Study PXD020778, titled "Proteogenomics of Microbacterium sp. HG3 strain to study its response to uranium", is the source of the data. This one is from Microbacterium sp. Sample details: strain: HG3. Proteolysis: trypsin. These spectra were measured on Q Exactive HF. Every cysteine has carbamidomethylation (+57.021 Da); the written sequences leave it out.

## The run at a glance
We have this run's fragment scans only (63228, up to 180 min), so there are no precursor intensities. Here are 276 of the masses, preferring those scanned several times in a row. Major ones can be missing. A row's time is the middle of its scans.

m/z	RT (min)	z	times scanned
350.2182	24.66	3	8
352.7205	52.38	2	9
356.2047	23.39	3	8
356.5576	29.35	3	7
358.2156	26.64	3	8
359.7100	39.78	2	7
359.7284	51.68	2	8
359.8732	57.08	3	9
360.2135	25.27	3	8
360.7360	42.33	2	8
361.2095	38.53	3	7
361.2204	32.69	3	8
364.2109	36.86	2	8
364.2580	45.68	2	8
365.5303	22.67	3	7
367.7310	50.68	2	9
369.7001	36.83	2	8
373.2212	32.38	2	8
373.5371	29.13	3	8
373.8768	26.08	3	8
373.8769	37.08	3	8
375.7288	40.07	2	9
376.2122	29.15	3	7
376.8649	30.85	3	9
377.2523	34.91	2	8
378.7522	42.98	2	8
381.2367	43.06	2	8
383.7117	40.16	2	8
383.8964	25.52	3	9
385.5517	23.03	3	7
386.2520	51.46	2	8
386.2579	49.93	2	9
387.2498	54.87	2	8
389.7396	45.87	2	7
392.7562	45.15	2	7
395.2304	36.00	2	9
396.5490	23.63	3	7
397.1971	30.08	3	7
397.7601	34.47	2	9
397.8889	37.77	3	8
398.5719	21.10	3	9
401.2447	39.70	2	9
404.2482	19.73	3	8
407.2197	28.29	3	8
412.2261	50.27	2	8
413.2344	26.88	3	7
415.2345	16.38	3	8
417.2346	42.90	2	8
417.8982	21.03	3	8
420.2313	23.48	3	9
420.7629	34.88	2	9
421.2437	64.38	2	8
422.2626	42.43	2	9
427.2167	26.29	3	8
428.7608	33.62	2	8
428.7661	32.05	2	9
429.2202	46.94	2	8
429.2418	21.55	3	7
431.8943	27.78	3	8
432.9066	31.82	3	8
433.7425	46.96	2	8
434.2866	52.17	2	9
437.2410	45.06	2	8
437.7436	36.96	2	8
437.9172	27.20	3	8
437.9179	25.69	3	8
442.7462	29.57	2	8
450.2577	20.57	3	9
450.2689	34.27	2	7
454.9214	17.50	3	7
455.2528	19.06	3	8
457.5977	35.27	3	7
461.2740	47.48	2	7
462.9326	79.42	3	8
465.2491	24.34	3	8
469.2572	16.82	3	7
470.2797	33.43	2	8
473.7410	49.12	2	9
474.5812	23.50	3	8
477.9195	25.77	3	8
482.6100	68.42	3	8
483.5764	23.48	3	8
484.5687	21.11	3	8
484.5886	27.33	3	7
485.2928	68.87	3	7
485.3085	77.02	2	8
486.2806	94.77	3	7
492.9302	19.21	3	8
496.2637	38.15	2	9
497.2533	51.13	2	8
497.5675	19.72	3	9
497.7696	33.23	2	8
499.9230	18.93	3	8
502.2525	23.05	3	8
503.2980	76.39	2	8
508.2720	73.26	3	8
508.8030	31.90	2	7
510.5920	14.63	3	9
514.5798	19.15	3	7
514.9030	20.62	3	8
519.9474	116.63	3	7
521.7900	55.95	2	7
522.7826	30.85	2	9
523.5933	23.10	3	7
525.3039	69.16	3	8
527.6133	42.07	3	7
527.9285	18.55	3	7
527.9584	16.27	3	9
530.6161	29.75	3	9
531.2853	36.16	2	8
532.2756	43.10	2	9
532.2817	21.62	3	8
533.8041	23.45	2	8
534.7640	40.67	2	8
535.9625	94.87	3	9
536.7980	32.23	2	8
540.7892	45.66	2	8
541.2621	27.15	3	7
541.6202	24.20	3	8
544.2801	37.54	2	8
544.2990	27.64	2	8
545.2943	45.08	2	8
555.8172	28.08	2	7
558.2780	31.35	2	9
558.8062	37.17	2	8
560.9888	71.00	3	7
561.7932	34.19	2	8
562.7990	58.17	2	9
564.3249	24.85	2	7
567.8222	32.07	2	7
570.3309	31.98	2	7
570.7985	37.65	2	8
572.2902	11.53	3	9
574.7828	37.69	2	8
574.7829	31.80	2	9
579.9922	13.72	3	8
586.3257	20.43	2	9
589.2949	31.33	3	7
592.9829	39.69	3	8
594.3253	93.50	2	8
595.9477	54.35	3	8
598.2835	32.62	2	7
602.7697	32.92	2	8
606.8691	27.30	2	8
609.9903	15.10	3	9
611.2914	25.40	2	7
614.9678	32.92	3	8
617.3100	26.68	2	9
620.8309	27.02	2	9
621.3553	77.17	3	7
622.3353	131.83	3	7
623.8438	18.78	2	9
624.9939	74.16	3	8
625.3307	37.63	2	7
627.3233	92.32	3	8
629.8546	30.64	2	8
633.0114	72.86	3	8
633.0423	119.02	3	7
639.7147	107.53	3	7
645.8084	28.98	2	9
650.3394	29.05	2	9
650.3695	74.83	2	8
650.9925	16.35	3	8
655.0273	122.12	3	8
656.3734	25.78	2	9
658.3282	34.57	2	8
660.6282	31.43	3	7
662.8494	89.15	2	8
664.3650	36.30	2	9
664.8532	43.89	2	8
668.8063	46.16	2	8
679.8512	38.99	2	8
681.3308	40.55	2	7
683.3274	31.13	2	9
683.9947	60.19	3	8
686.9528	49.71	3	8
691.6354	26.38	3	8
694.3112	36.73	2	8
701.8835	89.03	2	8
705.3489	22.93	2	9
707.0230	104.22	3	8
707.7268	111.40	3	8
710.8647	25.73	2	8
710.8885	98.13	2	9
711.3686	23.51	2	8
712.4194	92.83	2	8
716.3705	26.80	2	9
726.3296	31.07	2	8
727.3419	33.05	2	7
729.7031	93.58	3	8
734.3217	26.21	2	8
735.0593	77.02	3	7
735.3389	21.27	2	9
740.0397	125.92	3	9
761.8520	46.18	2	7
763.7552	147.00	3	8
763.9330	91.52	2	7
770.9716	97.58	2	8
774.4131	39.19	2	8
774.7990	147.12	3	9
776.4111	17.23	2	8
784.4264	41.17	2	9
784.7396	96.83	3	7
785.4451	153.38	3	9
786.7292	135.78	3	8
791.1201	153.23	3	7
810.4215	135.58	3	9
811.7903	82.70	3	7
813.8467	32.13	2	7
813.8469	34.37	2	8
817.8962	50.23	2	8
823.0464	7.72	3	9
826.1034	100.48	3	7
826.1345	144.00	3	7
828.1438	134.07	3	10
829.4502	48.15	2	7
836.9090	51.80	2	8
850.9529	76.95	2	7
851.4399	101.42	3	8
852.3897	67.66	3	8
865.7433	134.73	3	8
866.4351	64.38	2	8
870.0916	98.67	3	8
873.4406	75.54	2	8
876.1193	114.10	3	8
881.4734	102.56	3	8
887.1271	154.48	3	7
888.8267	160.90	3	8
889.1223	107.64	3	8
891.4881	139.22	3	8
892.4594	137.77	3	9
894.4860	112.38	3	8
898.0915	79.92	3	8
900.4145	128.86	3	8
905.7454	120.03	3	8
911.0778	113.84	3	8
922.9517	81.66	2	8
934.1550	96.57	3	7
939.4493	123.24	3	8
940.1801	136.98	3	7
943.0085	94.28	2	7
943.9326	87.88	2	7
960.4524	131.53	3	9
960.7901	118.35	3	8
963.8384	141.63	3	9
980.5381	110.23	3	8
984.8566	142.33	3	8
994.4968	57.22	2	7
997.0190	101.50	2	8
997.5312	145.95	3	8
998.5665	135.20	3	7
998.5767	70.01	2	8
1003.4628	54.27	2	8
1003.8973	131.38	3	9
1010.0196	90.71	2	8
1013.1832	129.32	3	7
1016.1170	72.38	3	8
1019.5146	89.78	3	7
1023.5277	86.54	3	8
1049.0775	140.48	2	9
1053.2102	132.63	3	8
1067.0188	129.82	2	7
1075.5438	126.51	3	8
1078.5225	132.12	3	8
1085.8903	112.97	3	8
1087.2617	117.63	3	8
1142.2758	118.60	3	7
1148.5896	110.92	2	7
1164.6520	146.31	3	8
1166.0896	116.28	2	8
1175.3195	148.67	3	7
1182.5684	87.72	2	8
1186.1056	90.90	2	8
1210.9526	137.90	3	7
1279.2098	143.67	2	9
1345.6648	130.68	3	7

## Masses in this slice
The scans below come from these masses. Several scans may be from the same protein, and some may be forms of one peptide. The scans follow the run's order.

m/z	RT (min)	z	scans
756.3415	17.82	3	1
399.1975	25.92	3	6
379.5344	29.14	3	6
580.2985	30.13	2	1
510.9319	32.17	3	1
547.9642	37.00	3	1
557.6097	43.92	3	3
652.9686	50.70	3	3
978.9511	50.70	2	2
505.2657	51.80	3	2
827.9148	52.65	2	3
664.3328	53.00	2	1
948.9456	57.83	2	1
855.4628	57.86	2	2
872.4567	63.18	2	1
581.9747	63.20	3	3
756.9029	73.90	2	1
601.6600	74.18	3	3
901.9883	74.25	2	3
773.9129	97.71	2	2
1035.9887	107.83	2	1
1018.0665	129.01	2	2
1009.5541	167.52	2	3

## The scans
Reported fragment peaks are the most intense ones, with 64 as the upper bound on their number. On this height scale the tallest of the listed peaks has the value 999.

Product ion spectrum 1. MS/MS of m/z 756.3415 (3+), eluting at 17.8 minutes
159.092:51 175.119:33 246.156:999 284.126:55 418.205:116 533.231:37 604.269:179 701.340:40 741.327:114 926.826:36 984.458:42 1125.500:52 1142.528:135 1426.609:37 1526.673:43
Peak annotations: {"175.119": "y1+ +R", "246.156": "y2+ +A", "418.205": "y4+ +GD", "533.231": "y5+ +D", "604.269": "y6+ +A", "741.327": "y7+ +H", "1125.500": "y11+", "701.340": "b6+", "984.458": "b9+ +PGE", "1142.528": "b11+ +AS", "1526.673": "b15+", "284.126": "internal PGE", "159.092": "Imm-W"}
Proposed sequence: SGDWVRPGEASPGETHADGDAR
Posterior probability: 90%

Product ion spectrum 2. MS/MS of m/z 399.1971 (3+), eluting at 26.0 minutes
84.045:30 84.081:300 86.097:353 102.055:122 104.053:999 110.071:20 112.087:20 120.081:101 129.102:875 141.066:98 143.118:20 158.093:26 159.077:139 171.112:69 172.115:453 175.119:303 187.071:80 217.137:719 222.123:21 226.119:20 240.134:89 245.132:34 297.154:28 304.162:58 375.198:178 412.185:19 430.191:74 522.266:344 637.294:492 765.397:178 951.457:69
Peak annotations: {"175.119": "y1+ +R", "304.162": "y2+ +E", "375.198": "y3+ +A", "522.266": "y4+ +F", "637.294": "y5+ +D", "765.397": "y6+ +K", "951.457": "y8+ +GE", "245.132": "b2+ +ML", "158.093": "y1-NH3+", "217.137": "a2+", "143.118": "internal LG-CO", "159.077": "internal GE-CO", "171.112": "internal LG", "187.071": "internal GE", "430.191": "internal GEKD", "84.045": "Imm-E-H2O", "84.081": "Imm-K-NH3", "86.097": "Imm-L/I", "102.055": "Imm-E", "104.053": "Imm-M", "112.087": "Imm-R-NH3", "120.081": "Imm-F"}
Proposed sequence: MLGEKDFAER
Posterior probability: 99%

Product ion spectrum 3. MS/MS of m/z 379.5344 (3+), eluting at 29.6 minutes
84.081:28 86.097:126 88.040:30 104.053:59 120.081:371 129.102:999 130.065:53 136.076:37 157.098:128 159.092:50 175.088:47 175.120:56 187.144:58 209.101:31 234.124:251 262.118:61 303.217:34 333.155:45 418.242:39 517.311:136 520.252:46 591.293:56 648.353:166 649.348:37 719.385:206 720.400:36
Peak annotations: {"303.217": "y2+ +RK", "418.242": "y3+ +D", "517.311": "y4+ +V", "648.353": "y5+ +M", "719.385": "y6+ +A", "157.098": "b2+ +GV", "129.102": "a2+", "234.124": "internal NF-CO", "262.118": "internal NF", "333.155": "internal NFA", "84.081": "Imm-K-NH3", "88.040": "Imm-D", "104.053": "Imm-M", "120.081": "Imm-F"}
Proposed sequence: GVNFAMVDRK
Posterior probability: 99%

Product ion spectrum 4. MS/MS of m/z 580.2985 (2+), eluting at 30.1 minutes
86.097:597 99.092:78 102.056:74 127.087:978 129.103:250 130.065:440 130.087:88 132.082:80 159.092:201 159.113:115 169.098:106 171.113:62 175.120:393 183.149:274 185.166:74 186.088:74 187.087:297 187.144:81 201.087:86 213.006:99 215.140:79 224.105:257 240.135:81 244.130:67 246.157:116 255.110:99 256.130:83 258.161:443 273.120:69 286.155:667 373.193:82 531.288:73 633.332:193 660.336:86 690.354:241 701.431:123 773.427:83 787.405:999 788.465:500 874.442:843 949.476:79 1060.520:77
Peak annotations: {"175.120": "y1+ +R", "633.332": "y6+", "690.354": "y7+ +G", "787.405": "y8+ +P", "874.442": "y9+ +S", "1060.520": "y10+ +W", "286.155": "b2+ +VW", "258.161": "a2+", "244.130": "internal VSG", "255.110": "internal GNT-H2O", "273.120": "internal GNT", "159.092": "Imm-W"}
Proposed sequence: VWSPGNTVSGR
Posterior probability: 99%

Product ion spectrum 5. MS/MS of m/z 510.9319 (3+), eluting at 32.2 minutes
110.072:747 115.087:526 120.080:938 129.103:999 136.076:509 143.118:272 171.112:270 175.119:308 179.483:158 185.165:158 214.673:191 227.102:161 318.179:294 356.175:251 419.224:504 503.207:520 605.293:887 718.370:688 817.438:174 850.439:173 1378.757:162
Peak annotations: {"318.179": "y3+ +GNK", "419.224": "y4+ +T", "605.293": "y6+ +GE", "718.370": "y7+ +L", "817.438": "y8+ +V", "356.175": "b3+ +FAH", "503.207": "b4+ +M(+15.99)", "129.103": "y1-H2O+", "143.118": "internal LG-CO", "171.112": "internal LG", "110.072": "Imm-H", "120.080": "Imm-F"}
Proposed sequence: FAHM(+15.99)PLVLGETGNK picked at isotope +1
Posterior probability: 99%

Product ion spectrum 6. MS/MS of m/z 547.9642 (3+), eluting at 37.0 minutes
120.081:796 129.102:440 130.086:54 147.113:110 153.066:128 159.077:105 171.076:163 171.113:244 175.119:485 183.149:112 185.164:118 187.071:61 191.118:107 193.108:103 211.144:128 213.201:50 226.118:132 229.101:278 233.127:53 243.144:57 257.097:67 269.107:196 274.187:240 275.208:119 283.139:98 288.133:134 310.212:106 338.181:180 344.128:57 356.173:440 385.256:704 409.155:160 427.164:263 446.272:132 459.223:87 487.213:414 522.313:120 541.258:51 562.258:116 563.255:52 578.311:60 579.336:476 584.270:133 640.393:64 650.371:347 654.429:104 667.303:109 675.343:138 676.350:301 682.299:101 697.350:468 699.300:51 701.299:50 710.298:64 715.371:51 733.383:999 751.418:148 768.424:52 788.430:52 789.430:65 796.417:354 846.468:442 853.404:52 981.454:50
Peak annotations: {"147.113": "y1+ +K", "275.208": "y2+ +K", "446.272": "y4+ +GN", "733.383": "y7+ +GET", "846.468": "y8+ +L", "356.173": "b3+ +FAH", "487.213": "b4+ +M", "584.270": "b5+ +P", "697.350": "b6+ +L", "796.417": "b7+ +V", "129.102": "y1-H2O+", "130.086": "y1-NH3+", "715.371": "y7-H2O+", "675.343": "b13-H2O++", "191.118": "a2+", "768.424": "a7+", "159.077": "internal TG", "171.113": "internal LG", "183.149": "internal PL-CO", "187.071": "internal GE", "211.144": "internal PL", "229.101": "internal MP", "243.144": "internal NK", "269.107": "internal HM", "310.212": "internal PLV", "120.081": "Imm-F"}
Proposed sequence: FAHMPLVLGETGNKK
Posterior probability: 99%

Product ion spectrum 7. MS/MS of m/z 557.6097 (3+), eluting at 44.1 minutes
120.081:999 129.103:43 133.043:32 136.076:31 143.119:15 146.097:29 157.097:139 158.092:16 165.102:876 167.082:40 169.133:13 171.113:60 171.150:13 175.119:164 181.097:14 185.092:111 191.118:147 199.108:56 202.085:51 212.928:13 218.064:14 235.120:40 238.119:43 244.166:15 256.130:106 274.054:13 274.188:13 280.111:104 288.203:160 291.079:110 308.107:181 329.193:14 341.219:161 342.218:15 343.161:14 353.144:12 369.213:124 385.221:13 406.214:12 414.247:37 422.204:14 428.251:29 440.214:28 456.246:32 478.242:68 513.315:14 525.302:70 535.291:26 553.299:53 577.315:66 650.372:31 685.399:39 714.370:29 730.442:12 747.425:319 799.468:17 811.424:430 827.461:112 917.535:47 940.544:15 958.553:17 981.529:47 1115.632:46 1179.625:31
Peak annotations: {"175.119": "y1+ +R", "274.188": "y2+ +V", "478.242": "y4+ +GM(+15.99)", "577.315": "y5+ +V", "714.370": "y6+ +H", "811.424": "y7+ +P", "406.214": "y7++", "981.529": "y9+ +GL", "1179.625": "y11+ +PT", "308.107": "b2+ +FC", "158.092": "y1-NH3+", "414.247": "y4-CH4SO+", "513.315": "y5-CH4SO+", "650.372": "y6-CH4SO+", "747.425": "y7-CH4SO+", "917.535": "y9-CH4SO+", "1115.632": "y11-CH4SO+", "280.111": "a2+", "238.119": "internal PTG-H2O", "256.130": "internal PTG", "343.161": "internal SPTG", "369.213": "internal PTGL", "440.214": "internal PSPTG", "553.299": "internal PSPTGL", "120.081": "Imm-F", "133.043": "Imm-C(cam)"}
Proposed sequence: FCPSPTGLPHVGM(+15.99)VR
Posterior probability: 99%

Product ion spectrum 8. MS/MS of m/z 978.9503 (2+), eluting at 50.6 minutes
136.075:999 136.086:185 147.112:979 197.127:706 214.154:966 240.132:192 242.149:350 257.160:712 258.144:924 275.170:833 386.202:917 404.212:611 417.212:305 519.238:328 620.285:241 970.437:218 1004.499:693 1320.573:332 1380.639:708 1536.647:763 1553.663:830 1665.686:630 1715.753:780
Peak annotations: {"147.112": "y1+ +K", "275.170": "y2+ +Q", "404.212": "y3+ +E", "519.238": "y4+ +D", "620.285": "y5+ +T", "1004.499": "y8+ +RDL", "1380.639": "y11+ +NFD", "1715.753": "y14+ +GYD", "242.149": "b2+ +QL", "257.160": "y2-H2O+", "258.144": "y2-NH3+", "386.202": "y3-H2O+", "1320.573": "b11-NH3+", "1536.647": "b13-NH3+", "1665.686": "b14-NH3+", "214.154": "a2+", "970.437": "precursor-NH3++", "136.075": "Imm-Y"}
Proposed sequence: QLGYDNFDRDLTDEQK
Posterior probability: 99%

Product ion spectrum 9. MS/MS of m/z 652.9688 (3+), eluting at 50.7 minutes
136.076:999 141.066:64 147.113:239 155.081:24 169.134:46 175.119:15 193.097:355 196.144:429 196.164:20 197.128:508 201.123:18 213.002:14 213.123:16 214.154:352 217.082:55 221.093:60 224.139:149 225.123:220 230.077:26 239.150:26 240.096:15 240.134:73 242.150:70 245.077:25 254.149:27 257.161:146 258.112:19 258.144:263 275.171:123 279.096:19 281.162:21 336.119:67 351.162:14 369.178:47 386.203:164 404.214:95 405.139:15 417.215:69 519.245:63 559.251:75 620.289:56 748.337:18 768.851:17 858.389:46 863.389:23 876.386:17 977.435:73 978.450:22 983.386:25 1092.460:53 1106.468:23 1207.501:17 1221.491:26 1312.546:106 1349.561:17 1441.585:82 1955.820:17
Same neutral mass as scan 8, at another charge and at about the same time. Recurring here: that scan's b2+, y1+, y2+, y3+, y4+ and y5+.
Peak annotations: {"147.113": "y1+ +K", "275.171": "y2+ +Q", "404.214": "y3+ +E", "519.245": "y4+ +D", "620.289": "y5+ +T", "748.337": "y12++", "858.389": "y14++ +GY", "242.150": "b2+ +QL", "257.161": "y2-H2O+", "258.144": "y2-NH3+", "386.203": "y3-H2O+", "224.139": "b2-H2O+", "225.123": "b2-NH3+", "281.162": "b3-H2O+", "559.251": "b5-H2O+", "1207.501": "b10-NH3+", "214.154": "a2+", "193.097": "internal GY-CO", "217.082": "internal TD", "221.093": "internal GY", "230.077": "internal DN", "245.077": "internal DE", "279.096": "internal YD", "336.119": "internal GYD", "136.076": "Imm-Y"}
Proposed sequence: QLGYDNFDRDLTDEQK
Posterior probability: 90%

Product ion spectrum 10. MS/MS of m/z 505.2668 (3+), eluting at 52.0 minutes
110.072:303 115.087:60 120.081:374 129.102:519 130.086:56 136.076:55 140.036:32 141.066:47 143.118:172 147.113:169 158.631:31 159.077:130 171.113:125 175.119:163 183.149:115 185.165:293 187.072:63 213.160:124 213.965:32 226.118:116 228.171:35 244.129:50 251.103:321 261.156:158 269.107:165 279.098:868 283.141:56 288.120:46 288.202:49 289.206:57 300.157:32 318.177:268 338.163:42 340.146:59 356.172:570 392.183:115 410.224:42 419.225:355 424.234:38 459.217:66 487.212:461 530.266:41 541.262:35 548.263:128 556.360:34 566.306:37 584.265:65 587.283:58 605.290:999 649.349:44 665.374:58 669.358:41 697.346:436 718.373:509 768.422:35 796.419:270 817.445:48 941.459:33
Against scan 6, the neutral mass is about 128.09 Da lighter. Recurring here: that scan's b3+, b4+, b5+, b6+, b7+ and y1+. Moved by the same mass: scan 6's y4+ to 318.177 (y3+ here), y7+ to 605.290 (y6+ here), y8+ to 718.373 (y7+ here).
Peak annotations: {"147.113": "y1+ +K", "261.156": "y2+ +N", "318.177": "y3+ +G", "419.225": "y4+ +T", "548.263": "y5+ +E", "605.290": "y6+ +G", "718.373": "y7+ +L", "817.445": "y8+ +V", "356.172": "b3+ +FAH", "487.212": "b4+ +M", "584.265": "b5+ +P", "697.346": "b6+ +L", "796.419": "b7+ +V", "129.102": "y1-H2O+", "130.086": "y1-NH3+", "244.129": "y2-NH3+", "587.283": "y6-H2O+", "338.163": "b3-H2O+", "459.217": "a4+", "669.358": "a6+", "768.422": "a7+", "141.066": "internal TG-H2O", "143.118": "internal LG-CO", "159.077": "internal TG", "171.113": "internal LG", "185.165": "internal LV-CO", "187.072": "internal GE", "213.160": "internal LV", "269.107": "internal HM", "288.120": "internal GET", "300.157": "internal LGE", "340.146": "internal AHM", "110.072": "Imm-H", "120.081": "Imm-F"}
Proposed sequence: FAHMPLVLGETGNK
Posterior probability: 99%

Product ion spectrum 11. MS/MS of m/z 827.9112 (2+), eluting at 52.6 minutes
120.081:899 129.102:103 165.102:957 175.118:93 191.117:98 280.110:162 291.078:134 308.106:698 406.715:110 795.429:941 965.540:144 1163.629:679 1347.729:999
Relative to scan 7, the neutral mass is about 16.00 Da lighter. The peaks in common include that scan's b2+ and y1+. Moved by the same mass: scan 7's y7+ to 795.429, y9+ to 965.540, y11+ to 1163.629.
Peak annotations: {"175.118": "y1+ +R", "795.429": "y7+", "965.540": "y9+ +GL", "1163.629": "y11+ +PT", "1347.729": "y13+ +PS", "308.106": "b2+ +FC", "280.110": "a2+", "120.081": "Imm-F"}
Proposed sequence: FCPSPTGLPHVGMVR
Posterior probability: 90%

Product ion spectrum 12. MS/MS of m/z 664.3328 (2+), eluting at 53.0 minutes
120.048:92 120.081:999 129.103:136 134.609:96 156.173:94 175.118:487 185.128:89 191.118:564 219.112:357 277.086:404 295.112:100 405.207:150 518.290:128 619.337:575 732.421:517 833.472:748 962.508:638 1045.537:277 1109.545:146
Peak annotations: {"175.118": "y1+ +R", "405.207": "y3+ +TE", "518.290": "y4+ +L", "619.337": "y5+ +T", "732.421": "y6+ +L", "833.472": "y7+ +T", "962.508": "y8+ +E", "1109.545": "y9+ +M(+15.99)", "219.112": "b2+ +AF", "191.118": "a2+", "277.086": "internal M(+15.99)E", "295.112": "internal FM(+15.99)", "120.081": "Imm-F"}
Proposed sequence: AFM(+15.99)ETLTLTER
Posterior probability: 99%

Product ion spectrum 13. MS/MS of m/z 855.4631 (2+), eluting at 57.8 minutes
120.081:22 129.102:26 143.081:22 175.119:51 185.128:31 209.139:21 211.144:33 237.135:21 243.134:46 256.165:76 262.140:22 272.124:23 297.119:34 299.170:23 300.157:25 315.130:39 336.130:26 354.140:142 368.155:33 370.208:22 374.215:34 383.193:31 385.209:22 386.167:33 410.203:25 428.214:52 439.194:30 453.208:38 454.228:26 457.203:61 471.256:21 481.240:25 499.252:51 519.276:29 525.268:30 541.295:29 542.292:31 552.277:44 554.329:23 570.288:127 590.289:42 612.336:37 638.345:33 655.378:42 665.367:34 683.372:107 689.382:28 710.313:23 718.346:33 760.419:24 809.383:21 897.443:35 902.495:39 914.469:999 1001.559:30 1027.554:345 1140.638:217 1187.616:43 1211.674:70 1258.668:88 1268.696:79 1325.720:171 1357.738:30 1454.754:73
Peak annotations: {"175.119": "y1+ +R", "374.215": "y3+ +AQ", "590.289": "y5+ +SE", "718.346": "y6+ +Q", "914.469": "y8+ +PV", "1027.554": "y9+ +L", "1140.638": "y10+ +L", "1211.674": "y11+ +A", "1268.696": "y12+ +G", "1325.720": "y13+ +G", "1454.754": "y14+ +E", "143.081": "b2+ +AA", "256.165": "b3+ +I", "385.209": "b4+ +E", "499.252": "b6+ +GG", "570.288": "b7+ +A", "683.372": "b8+ +L", "897.443": "y8-NH3+", "481.240": "b6-H2O+", "552.277": "b7-H2O+", "665.367": "b8-H2O+", "471.256": "a6+", "542.292": "a7+", "655.378": "a8+", "185.128": "internal AI", "211.144": "internal LP", "243.134": "internal IE", "299.170": "internal GGAL", "300.157": "internal IEG", "315.130": "internal EGGA"}
Proposed sequence: AAIEGGALLPVQSEAQR
Posterior probability: 99%

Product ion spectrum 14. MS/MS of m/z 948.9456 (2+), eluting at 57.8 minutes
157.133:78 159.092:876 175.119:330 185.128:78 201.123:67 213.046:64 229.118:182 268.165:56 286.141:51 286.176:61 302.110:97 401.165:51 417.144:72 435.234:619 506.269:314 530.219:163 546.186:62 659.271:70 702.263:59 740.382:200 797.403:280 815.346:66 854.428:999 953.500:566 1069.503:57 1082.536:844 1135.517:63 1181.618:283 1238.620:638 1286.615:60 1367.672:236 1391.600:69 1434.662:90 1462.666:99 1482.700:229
Peak annotations: {"175.119": "y1+ +R", "435.234": "y3+ +PY", "506.269": "y4+ +A", "740.382": "y6+ +PH", "797.403": "y7+ +G", "854.428": "y8+ +G", "953.500": "y9+ +V", "1082.536": "y10+ +E", "1181.618": "y11+ +V", "1238.620": "y12+ +G", "1367.672": "y13+ +E", "1482.700": "y14+ +D", "229.118": "b2+ +ID", "530.219": "b4+ +WD", "659.271": "b5+ +E", "815.346": "b7+ +GV", "1391.600": "b13+", "1462.666": "b14+ +A", "201.123": "a2+", "1434.662": "a14+", "286.141": "internal EGV", "401.165": "internal DEGV", "546.186": "internal DWDE", "159.092": "Imm-W"}
Proposed sequence: IDWDEGVEVGGPHAPYR
Posterior probability: 99%

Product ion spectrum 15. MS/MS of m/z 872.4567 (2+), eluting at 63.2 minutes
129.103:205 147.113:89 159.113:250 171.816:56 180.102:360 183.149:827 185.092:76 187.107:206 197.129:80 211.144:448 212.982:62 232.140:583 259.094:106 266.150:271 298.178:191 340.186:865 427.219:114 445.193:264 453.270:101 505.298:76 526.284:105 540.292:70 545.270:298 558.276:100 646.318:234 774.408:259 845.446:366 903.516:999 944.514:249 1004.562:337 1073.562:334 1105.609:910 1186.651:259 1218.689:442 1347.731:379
Peak annotations: {"232.140": "y2+ +GR", "545.270": "y5+ +PTD", "646.318": "y6+ +T", "774.408": "y7+ +K", "845.446": "y8+ +A", "944.514": "y9+ +V", "1073.562": "y10+ +E", "1186.651": "y11+ +L", "187.107": "b2+ +SV", "445.193": "b4+ +EE", "558.276": "b5+ +L", "159.113": "a2+"}
Proposed sequence: SVEELLEVAKTPTDGR
Posterior probability: 99%
Probable second peptide in the scan: VSPIEITTPVTTTTGVK [z=2] - y1+ 147.113, y5+ 505.298, b5+ 526.284, y9+ 903.516, y10+ 1004.562, y11+ 1105.609, y12+ 1218.689, y13+ 1347.731

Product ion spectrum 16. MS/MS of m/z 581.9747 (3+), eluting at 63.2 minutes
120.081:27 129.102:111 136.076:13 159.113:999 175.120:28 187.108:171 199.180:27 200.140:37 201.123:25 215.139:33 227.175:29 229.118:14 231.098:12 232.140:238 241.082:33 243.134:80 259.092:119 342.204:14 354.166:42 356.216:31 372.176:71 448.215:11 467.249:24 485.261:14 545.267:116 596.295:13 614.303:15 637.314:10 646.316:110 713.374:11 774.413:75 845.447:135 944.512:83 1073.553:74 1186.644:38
The same neutral mass as scan 15, in a different charge state and at about the same time. Recurring here: that scan's y2+, y5+, y6+, y7+, y8+, y9+, y10+ and y11+.
Peak annotations: {"175.120": "y1+ +R", "232.140": "y2+ +G", "448.215": "y4+ +TD", "545.267": "y5+ +P", "646.316": "y6+ +T", "774.413": "y7+ +K", "845.447": "y8+ +A", "944.512": "y9+ +V", "1073.553": "y10+ +E", "1186.644": "y11+ +L", "187.108": "b2+ +SV", "159.113": "a2+", "199.180": "internal LL-CO", "200.140": "internal AK", "201.123": "internal VE-CO", "215.139": "internal EL-CO", "227.175": "internal LL", "229.118": "internal VE", "231.098": "internal EE-CO", "241.082": "internal EE-H2O", "243.134": "internal EL", "259.092": "internal EE", "342.204": "internal LEV", "354.166": "internal EEL-H2O", "356.216": "internal ELL", "372.176": "internal EEL", "485.261": "internal EELL"}
Proposed sequence: SVEELLEVAKTPTDGR
Posterior probability: 99%

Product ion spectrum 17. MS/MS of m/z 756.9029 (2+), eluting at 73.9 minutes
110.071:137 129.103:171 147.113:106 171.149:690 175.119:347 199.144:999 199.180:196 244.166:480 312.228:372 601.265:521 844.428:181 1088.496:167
Peak annotations: {"147.113": "y1+ +K", "244.166": "y2+ +P", "844.428": "y8+", "1088.496": "y10+ +DE", "199.144": "b2+ +VV", "312.228": "b3+ +L", "129.103": "y1-H2O+", "171.149": "a2+", "601.265": "internal PSMGLD"}
Proposed sequence: VVLLDEPSMGLDPK
Posterior probability: 90%

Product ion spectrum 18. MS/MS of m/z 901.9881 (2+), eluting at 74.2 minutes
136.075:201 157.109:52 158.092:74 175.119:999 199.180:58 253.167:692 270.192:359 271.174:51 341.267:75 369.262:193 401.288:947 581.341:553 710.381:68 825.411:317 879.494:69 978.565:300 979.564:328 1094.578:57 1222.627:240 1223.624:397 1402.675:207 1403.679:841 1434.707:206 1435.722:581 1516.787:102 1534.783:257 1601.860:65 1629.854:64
Peak annotations: {"175.119": "y1+ +R", "401.288": "y3+ +LI", "879.494": "y7+", "978.565": "y8+ +V", "1222.627": "y10+ +ED", "1434.707": "y12+ +PD", "270.192": "b2+ +LR", "369.262": "b3+ +V", "581.341": "b5+ +PD", "710.381": "b6+ +E", "825.411": "b7+ +D", "1402.675": "b12+", "157.109": "y1-H2O+", "158.092": "y1-NH3+", "271.174": "y2-NH3+", "253.167": "b2-NH3+", "341.267": "a3+", "136.075": "Imm-Y", "979.564": "y8+ isotope"}
Proposed sequence: LRVPDEDVTYVDLIR
Posterior probability: 99%

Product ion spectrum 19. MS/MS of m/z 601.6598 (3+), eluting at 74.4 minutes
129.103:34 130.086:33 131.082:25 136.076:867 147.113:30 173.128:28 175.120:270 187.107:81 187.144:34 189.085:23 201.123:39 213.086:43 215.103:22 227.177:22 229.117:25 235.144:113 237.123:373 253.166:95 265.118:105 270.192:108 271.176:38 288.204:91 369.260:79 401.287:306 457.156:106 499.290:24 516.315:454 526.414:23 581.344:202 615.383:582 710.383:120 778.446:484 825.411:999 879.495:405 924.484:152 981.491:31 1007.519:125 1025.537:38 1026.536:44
The same neutral mass as scan 18, at another charge and at about the same time. Recurring here: that scan's b2+, b3+, b5+, b6+, b7+, y1+, y3+ and y7+.
Peak annotations: {"175.120": "y1+ +R", "288.204": "y2+ +I", "401.287": "y3+ +L", "516.315": "y4+ +D", "615.383": "y5+ +V", "778.446": "y6+ +Y", "879.495": "y7+ +T", "270.192": "b2+ +LR", "369.260": "b3+ +V", "581.344": "b5+ +PD", "710.383": "b6+ +E", "825.411": "b7+ +D", "924.484": "b8+ +V", "1025.537": "b9+ +T", "271.176": "y2-NH3+", "499.290": "y4-NH3+", "253.166": "b2-NH3+", "1007.519": "b9-H2O+", "173.128": "internal VT-CO", "187.107": "internal DV-CO", "201.123": "internal VT", "213.086": "internal PD", "215.103": "internal DV", "227.177": "internal LI", "229.117": "internal DL", "237.123": "internal TY-CO", "265.118": "internal TY", "457.156": "internal PDED", "136.076": "Imm-Y", "1026.536": "b9+ isotope"}
Proposed sequence: LRVPDEDVTYVDLIR
Posterior probability: 99%

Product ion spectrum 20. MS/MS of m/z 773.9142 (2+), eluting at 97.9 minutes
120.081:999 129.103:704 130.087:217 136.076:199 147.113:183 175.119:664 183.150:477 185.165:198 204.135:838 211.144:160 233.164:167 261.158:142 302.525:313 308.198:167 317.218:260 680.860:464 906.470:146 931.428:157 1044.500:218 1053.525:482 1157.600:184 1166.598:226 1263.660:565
Peak annotations: {"147.113": "y1+ +K", "204.135": "y2+ +G", "317.218": "y3+ +L", "906.470": "y8+", "1053.525": "y9+ +F", "1166.598": "y10+ +L", "1263.660": "y11+ +P", "680.860": "y12++ +P", "129.103": "y1-H2O+", "130.087": "y1-NH3+", "183.150": "internal PL-CO", "211.144": "internal PL", "233.164": "internal LF-CO", "261.158": "internal LF", "308.198": "internal PPL", "120.081": "Imm-F"}
Proposed sequence: VSPPLFESMELLGK
Posterior probability: 99%

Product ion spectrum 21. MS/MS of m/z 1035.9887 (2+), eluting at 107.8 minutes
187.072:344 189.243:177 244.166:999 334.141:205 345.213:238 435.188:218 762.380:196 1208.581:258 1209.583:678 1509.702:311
Peak annotations: {"244.166": "y2+ +PK", "345.213": "y3+ +T", "762.380": "y7+", "1208.581": "y11+", "187.072": "b2+ +DA", "334.141": "b3+ +F", "435.188": "b4+ +T"}
Proposed sequence: DAFTQSNVAMMLSGSWTPK
Posterior probability: 90%

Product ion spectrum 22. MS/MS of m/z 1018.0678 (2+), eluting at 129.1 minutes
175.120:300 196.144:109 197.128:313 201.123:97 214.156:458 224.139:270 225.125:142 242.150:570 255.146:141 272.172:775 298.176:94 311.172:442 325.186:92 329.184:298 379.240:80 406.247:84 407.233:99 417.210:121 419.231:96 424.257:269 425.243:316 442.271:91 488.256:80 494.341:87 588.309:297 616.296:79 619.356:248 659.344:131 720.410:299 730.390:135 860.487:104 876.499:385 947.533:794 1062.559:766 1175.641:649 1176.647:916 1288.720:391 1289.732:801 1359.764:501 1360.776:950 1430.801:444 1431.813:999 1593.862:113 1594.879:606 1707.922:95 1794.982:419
Peak annotations: {"175.120": "y1+ +R", "272.172": "y2+ +P", "619.356": "y5+ +TFV", "720.410": "y6+ +T", "876.499": "y8+ +GV", "947.533": "y9+ +A", "1062.559": "y10+ +D", "1175.641": "y11+ +I", "1288.720": "y12+ +L", "1359.764": "y13+ +A", "1430.801": "y14+ +A", "1593.862": "y15+ +Y", "242.150": "b2+ +QL", "329.184": "b3+ +S", "442.271": "b4+ +L", "860.487": "b8+", "255.146": "y2-NH3+", "224.139": "b2-H2O+", "225.125": "b2-NH3+", "311.172": "b3-H2O+", "424.257": "b4-H2O+", "425.243": "b4-NH3+", "588.309": "b5-NH3+", "659.344": "b6-NH3+", "214.156": "a2+", "197.128": "internal VP", "201.123": "internal LS", "419.231": "internal LYAA", "1176.647": "y11+ isotope"}
Proposed sequence: QLSLYAALIDAGVTTFVPR
Posterior probability: 99%

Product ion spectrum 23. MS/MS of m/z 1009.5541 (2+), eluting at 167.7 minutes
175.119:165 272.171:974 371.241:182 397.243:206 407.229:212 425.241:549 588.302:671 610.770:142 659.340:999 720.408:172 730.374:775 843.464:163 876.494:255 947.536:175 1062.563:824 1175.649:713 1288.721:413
Against scan 22, this peptide measures about 17.03 Da lighter. The peaks in common include scan 22's y1+, y2+, y6+, y8+, y9+, y10+, y11+ and y12+. Shifted by that mass: scan 22's b4+ to 425.241, b8+ to 843.464.
Peak annotations: {"175.119": "y1+ +R", "272.171": "y2+ +P", "371.241": "y3+ +V", "720.408": "y6+ +TTF", "876.494": "y8+ +GV", "947.536": "y9+ +A", "1062.563": "y10+ +D", "1175.649": "y11+ +I", "1288.721": "y12+ +L", "425.241": "b4+", "588.302": "b5+ +Y", "659.340": "b6+ +A", "730.374": "b7+ +A", "843.464": "b8+ +L", "407.229": "b4-H2O+", "397.243": "a4+"}
Proposed sequence: (-17.03)-QLSLYAALIDAGVTTFVPR
Posterior probability: 99%

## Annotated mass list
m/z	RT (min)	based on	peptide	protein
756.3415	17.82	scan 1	SGDWVRPGEASPGETHADGDAR	-
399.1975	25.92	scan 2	MLGEKDFAER	gltX
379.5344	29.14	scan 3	GVNFAMVDRK	-
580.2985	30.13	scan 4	VWSPGNTVSGR	-
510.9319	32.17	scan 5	FAHM(+15.99)PLVLGETGNK picked at isotope +1	gltX
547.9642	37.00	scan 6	FAHMPLVLGETGNKK	gltX
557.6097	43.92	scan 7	FCPSPTGLPHVGM(+15.99)VR	gltX
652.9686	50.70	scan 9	QLGYDNFDRDLTDEQK	gltX
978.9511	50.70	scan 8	QLGYDNFDRDLTDEQK	gltX
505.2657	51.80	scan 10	FAHMPLVLGETGNK	gltX
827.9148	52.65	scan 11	FCPSPTGLPHVGMVR	gltX
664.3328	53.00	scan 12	AFM(+15.99)ETLTLTER	-
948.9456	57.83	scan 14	IDWDEGVEVGGPHAPYR	gltX
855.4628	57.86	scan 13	AAIEGGALLPVQSEAQR	-
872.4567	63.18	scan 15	SVEELLEVAKTPTDGR	-
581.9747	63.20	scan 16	SVEELLEVAKTPTDGR	-
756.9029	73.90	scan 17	VVLLDEPSMGLDPK	-
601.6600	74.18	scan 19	LRVPDEDVTYVDLIR	gltX
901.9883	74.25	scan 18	LRVPDEDVTYVDLIR	gltX
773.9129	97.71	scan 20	VSPPLFESMELLGK	a variant or close relative of gltX
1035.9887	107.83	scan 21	DAFTQSNVAMMLSGSWTPK	-
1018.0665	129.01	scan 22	QLSLYAALIDAGVTTFVPR	gltX
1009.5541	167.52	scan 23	(-17.03)-QLSLYAALIDAGVTTFVPR	gltX

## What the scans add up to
- Scans 2, 5, 6, 7, 8, 9, 10, 11, 14, 18, 19, 20, 22 and 23: 9 peptides of Glutamate--tRNA ligase (gltX, A0A4Y4B246, Microbacterium maritypicum) or of its close relatives.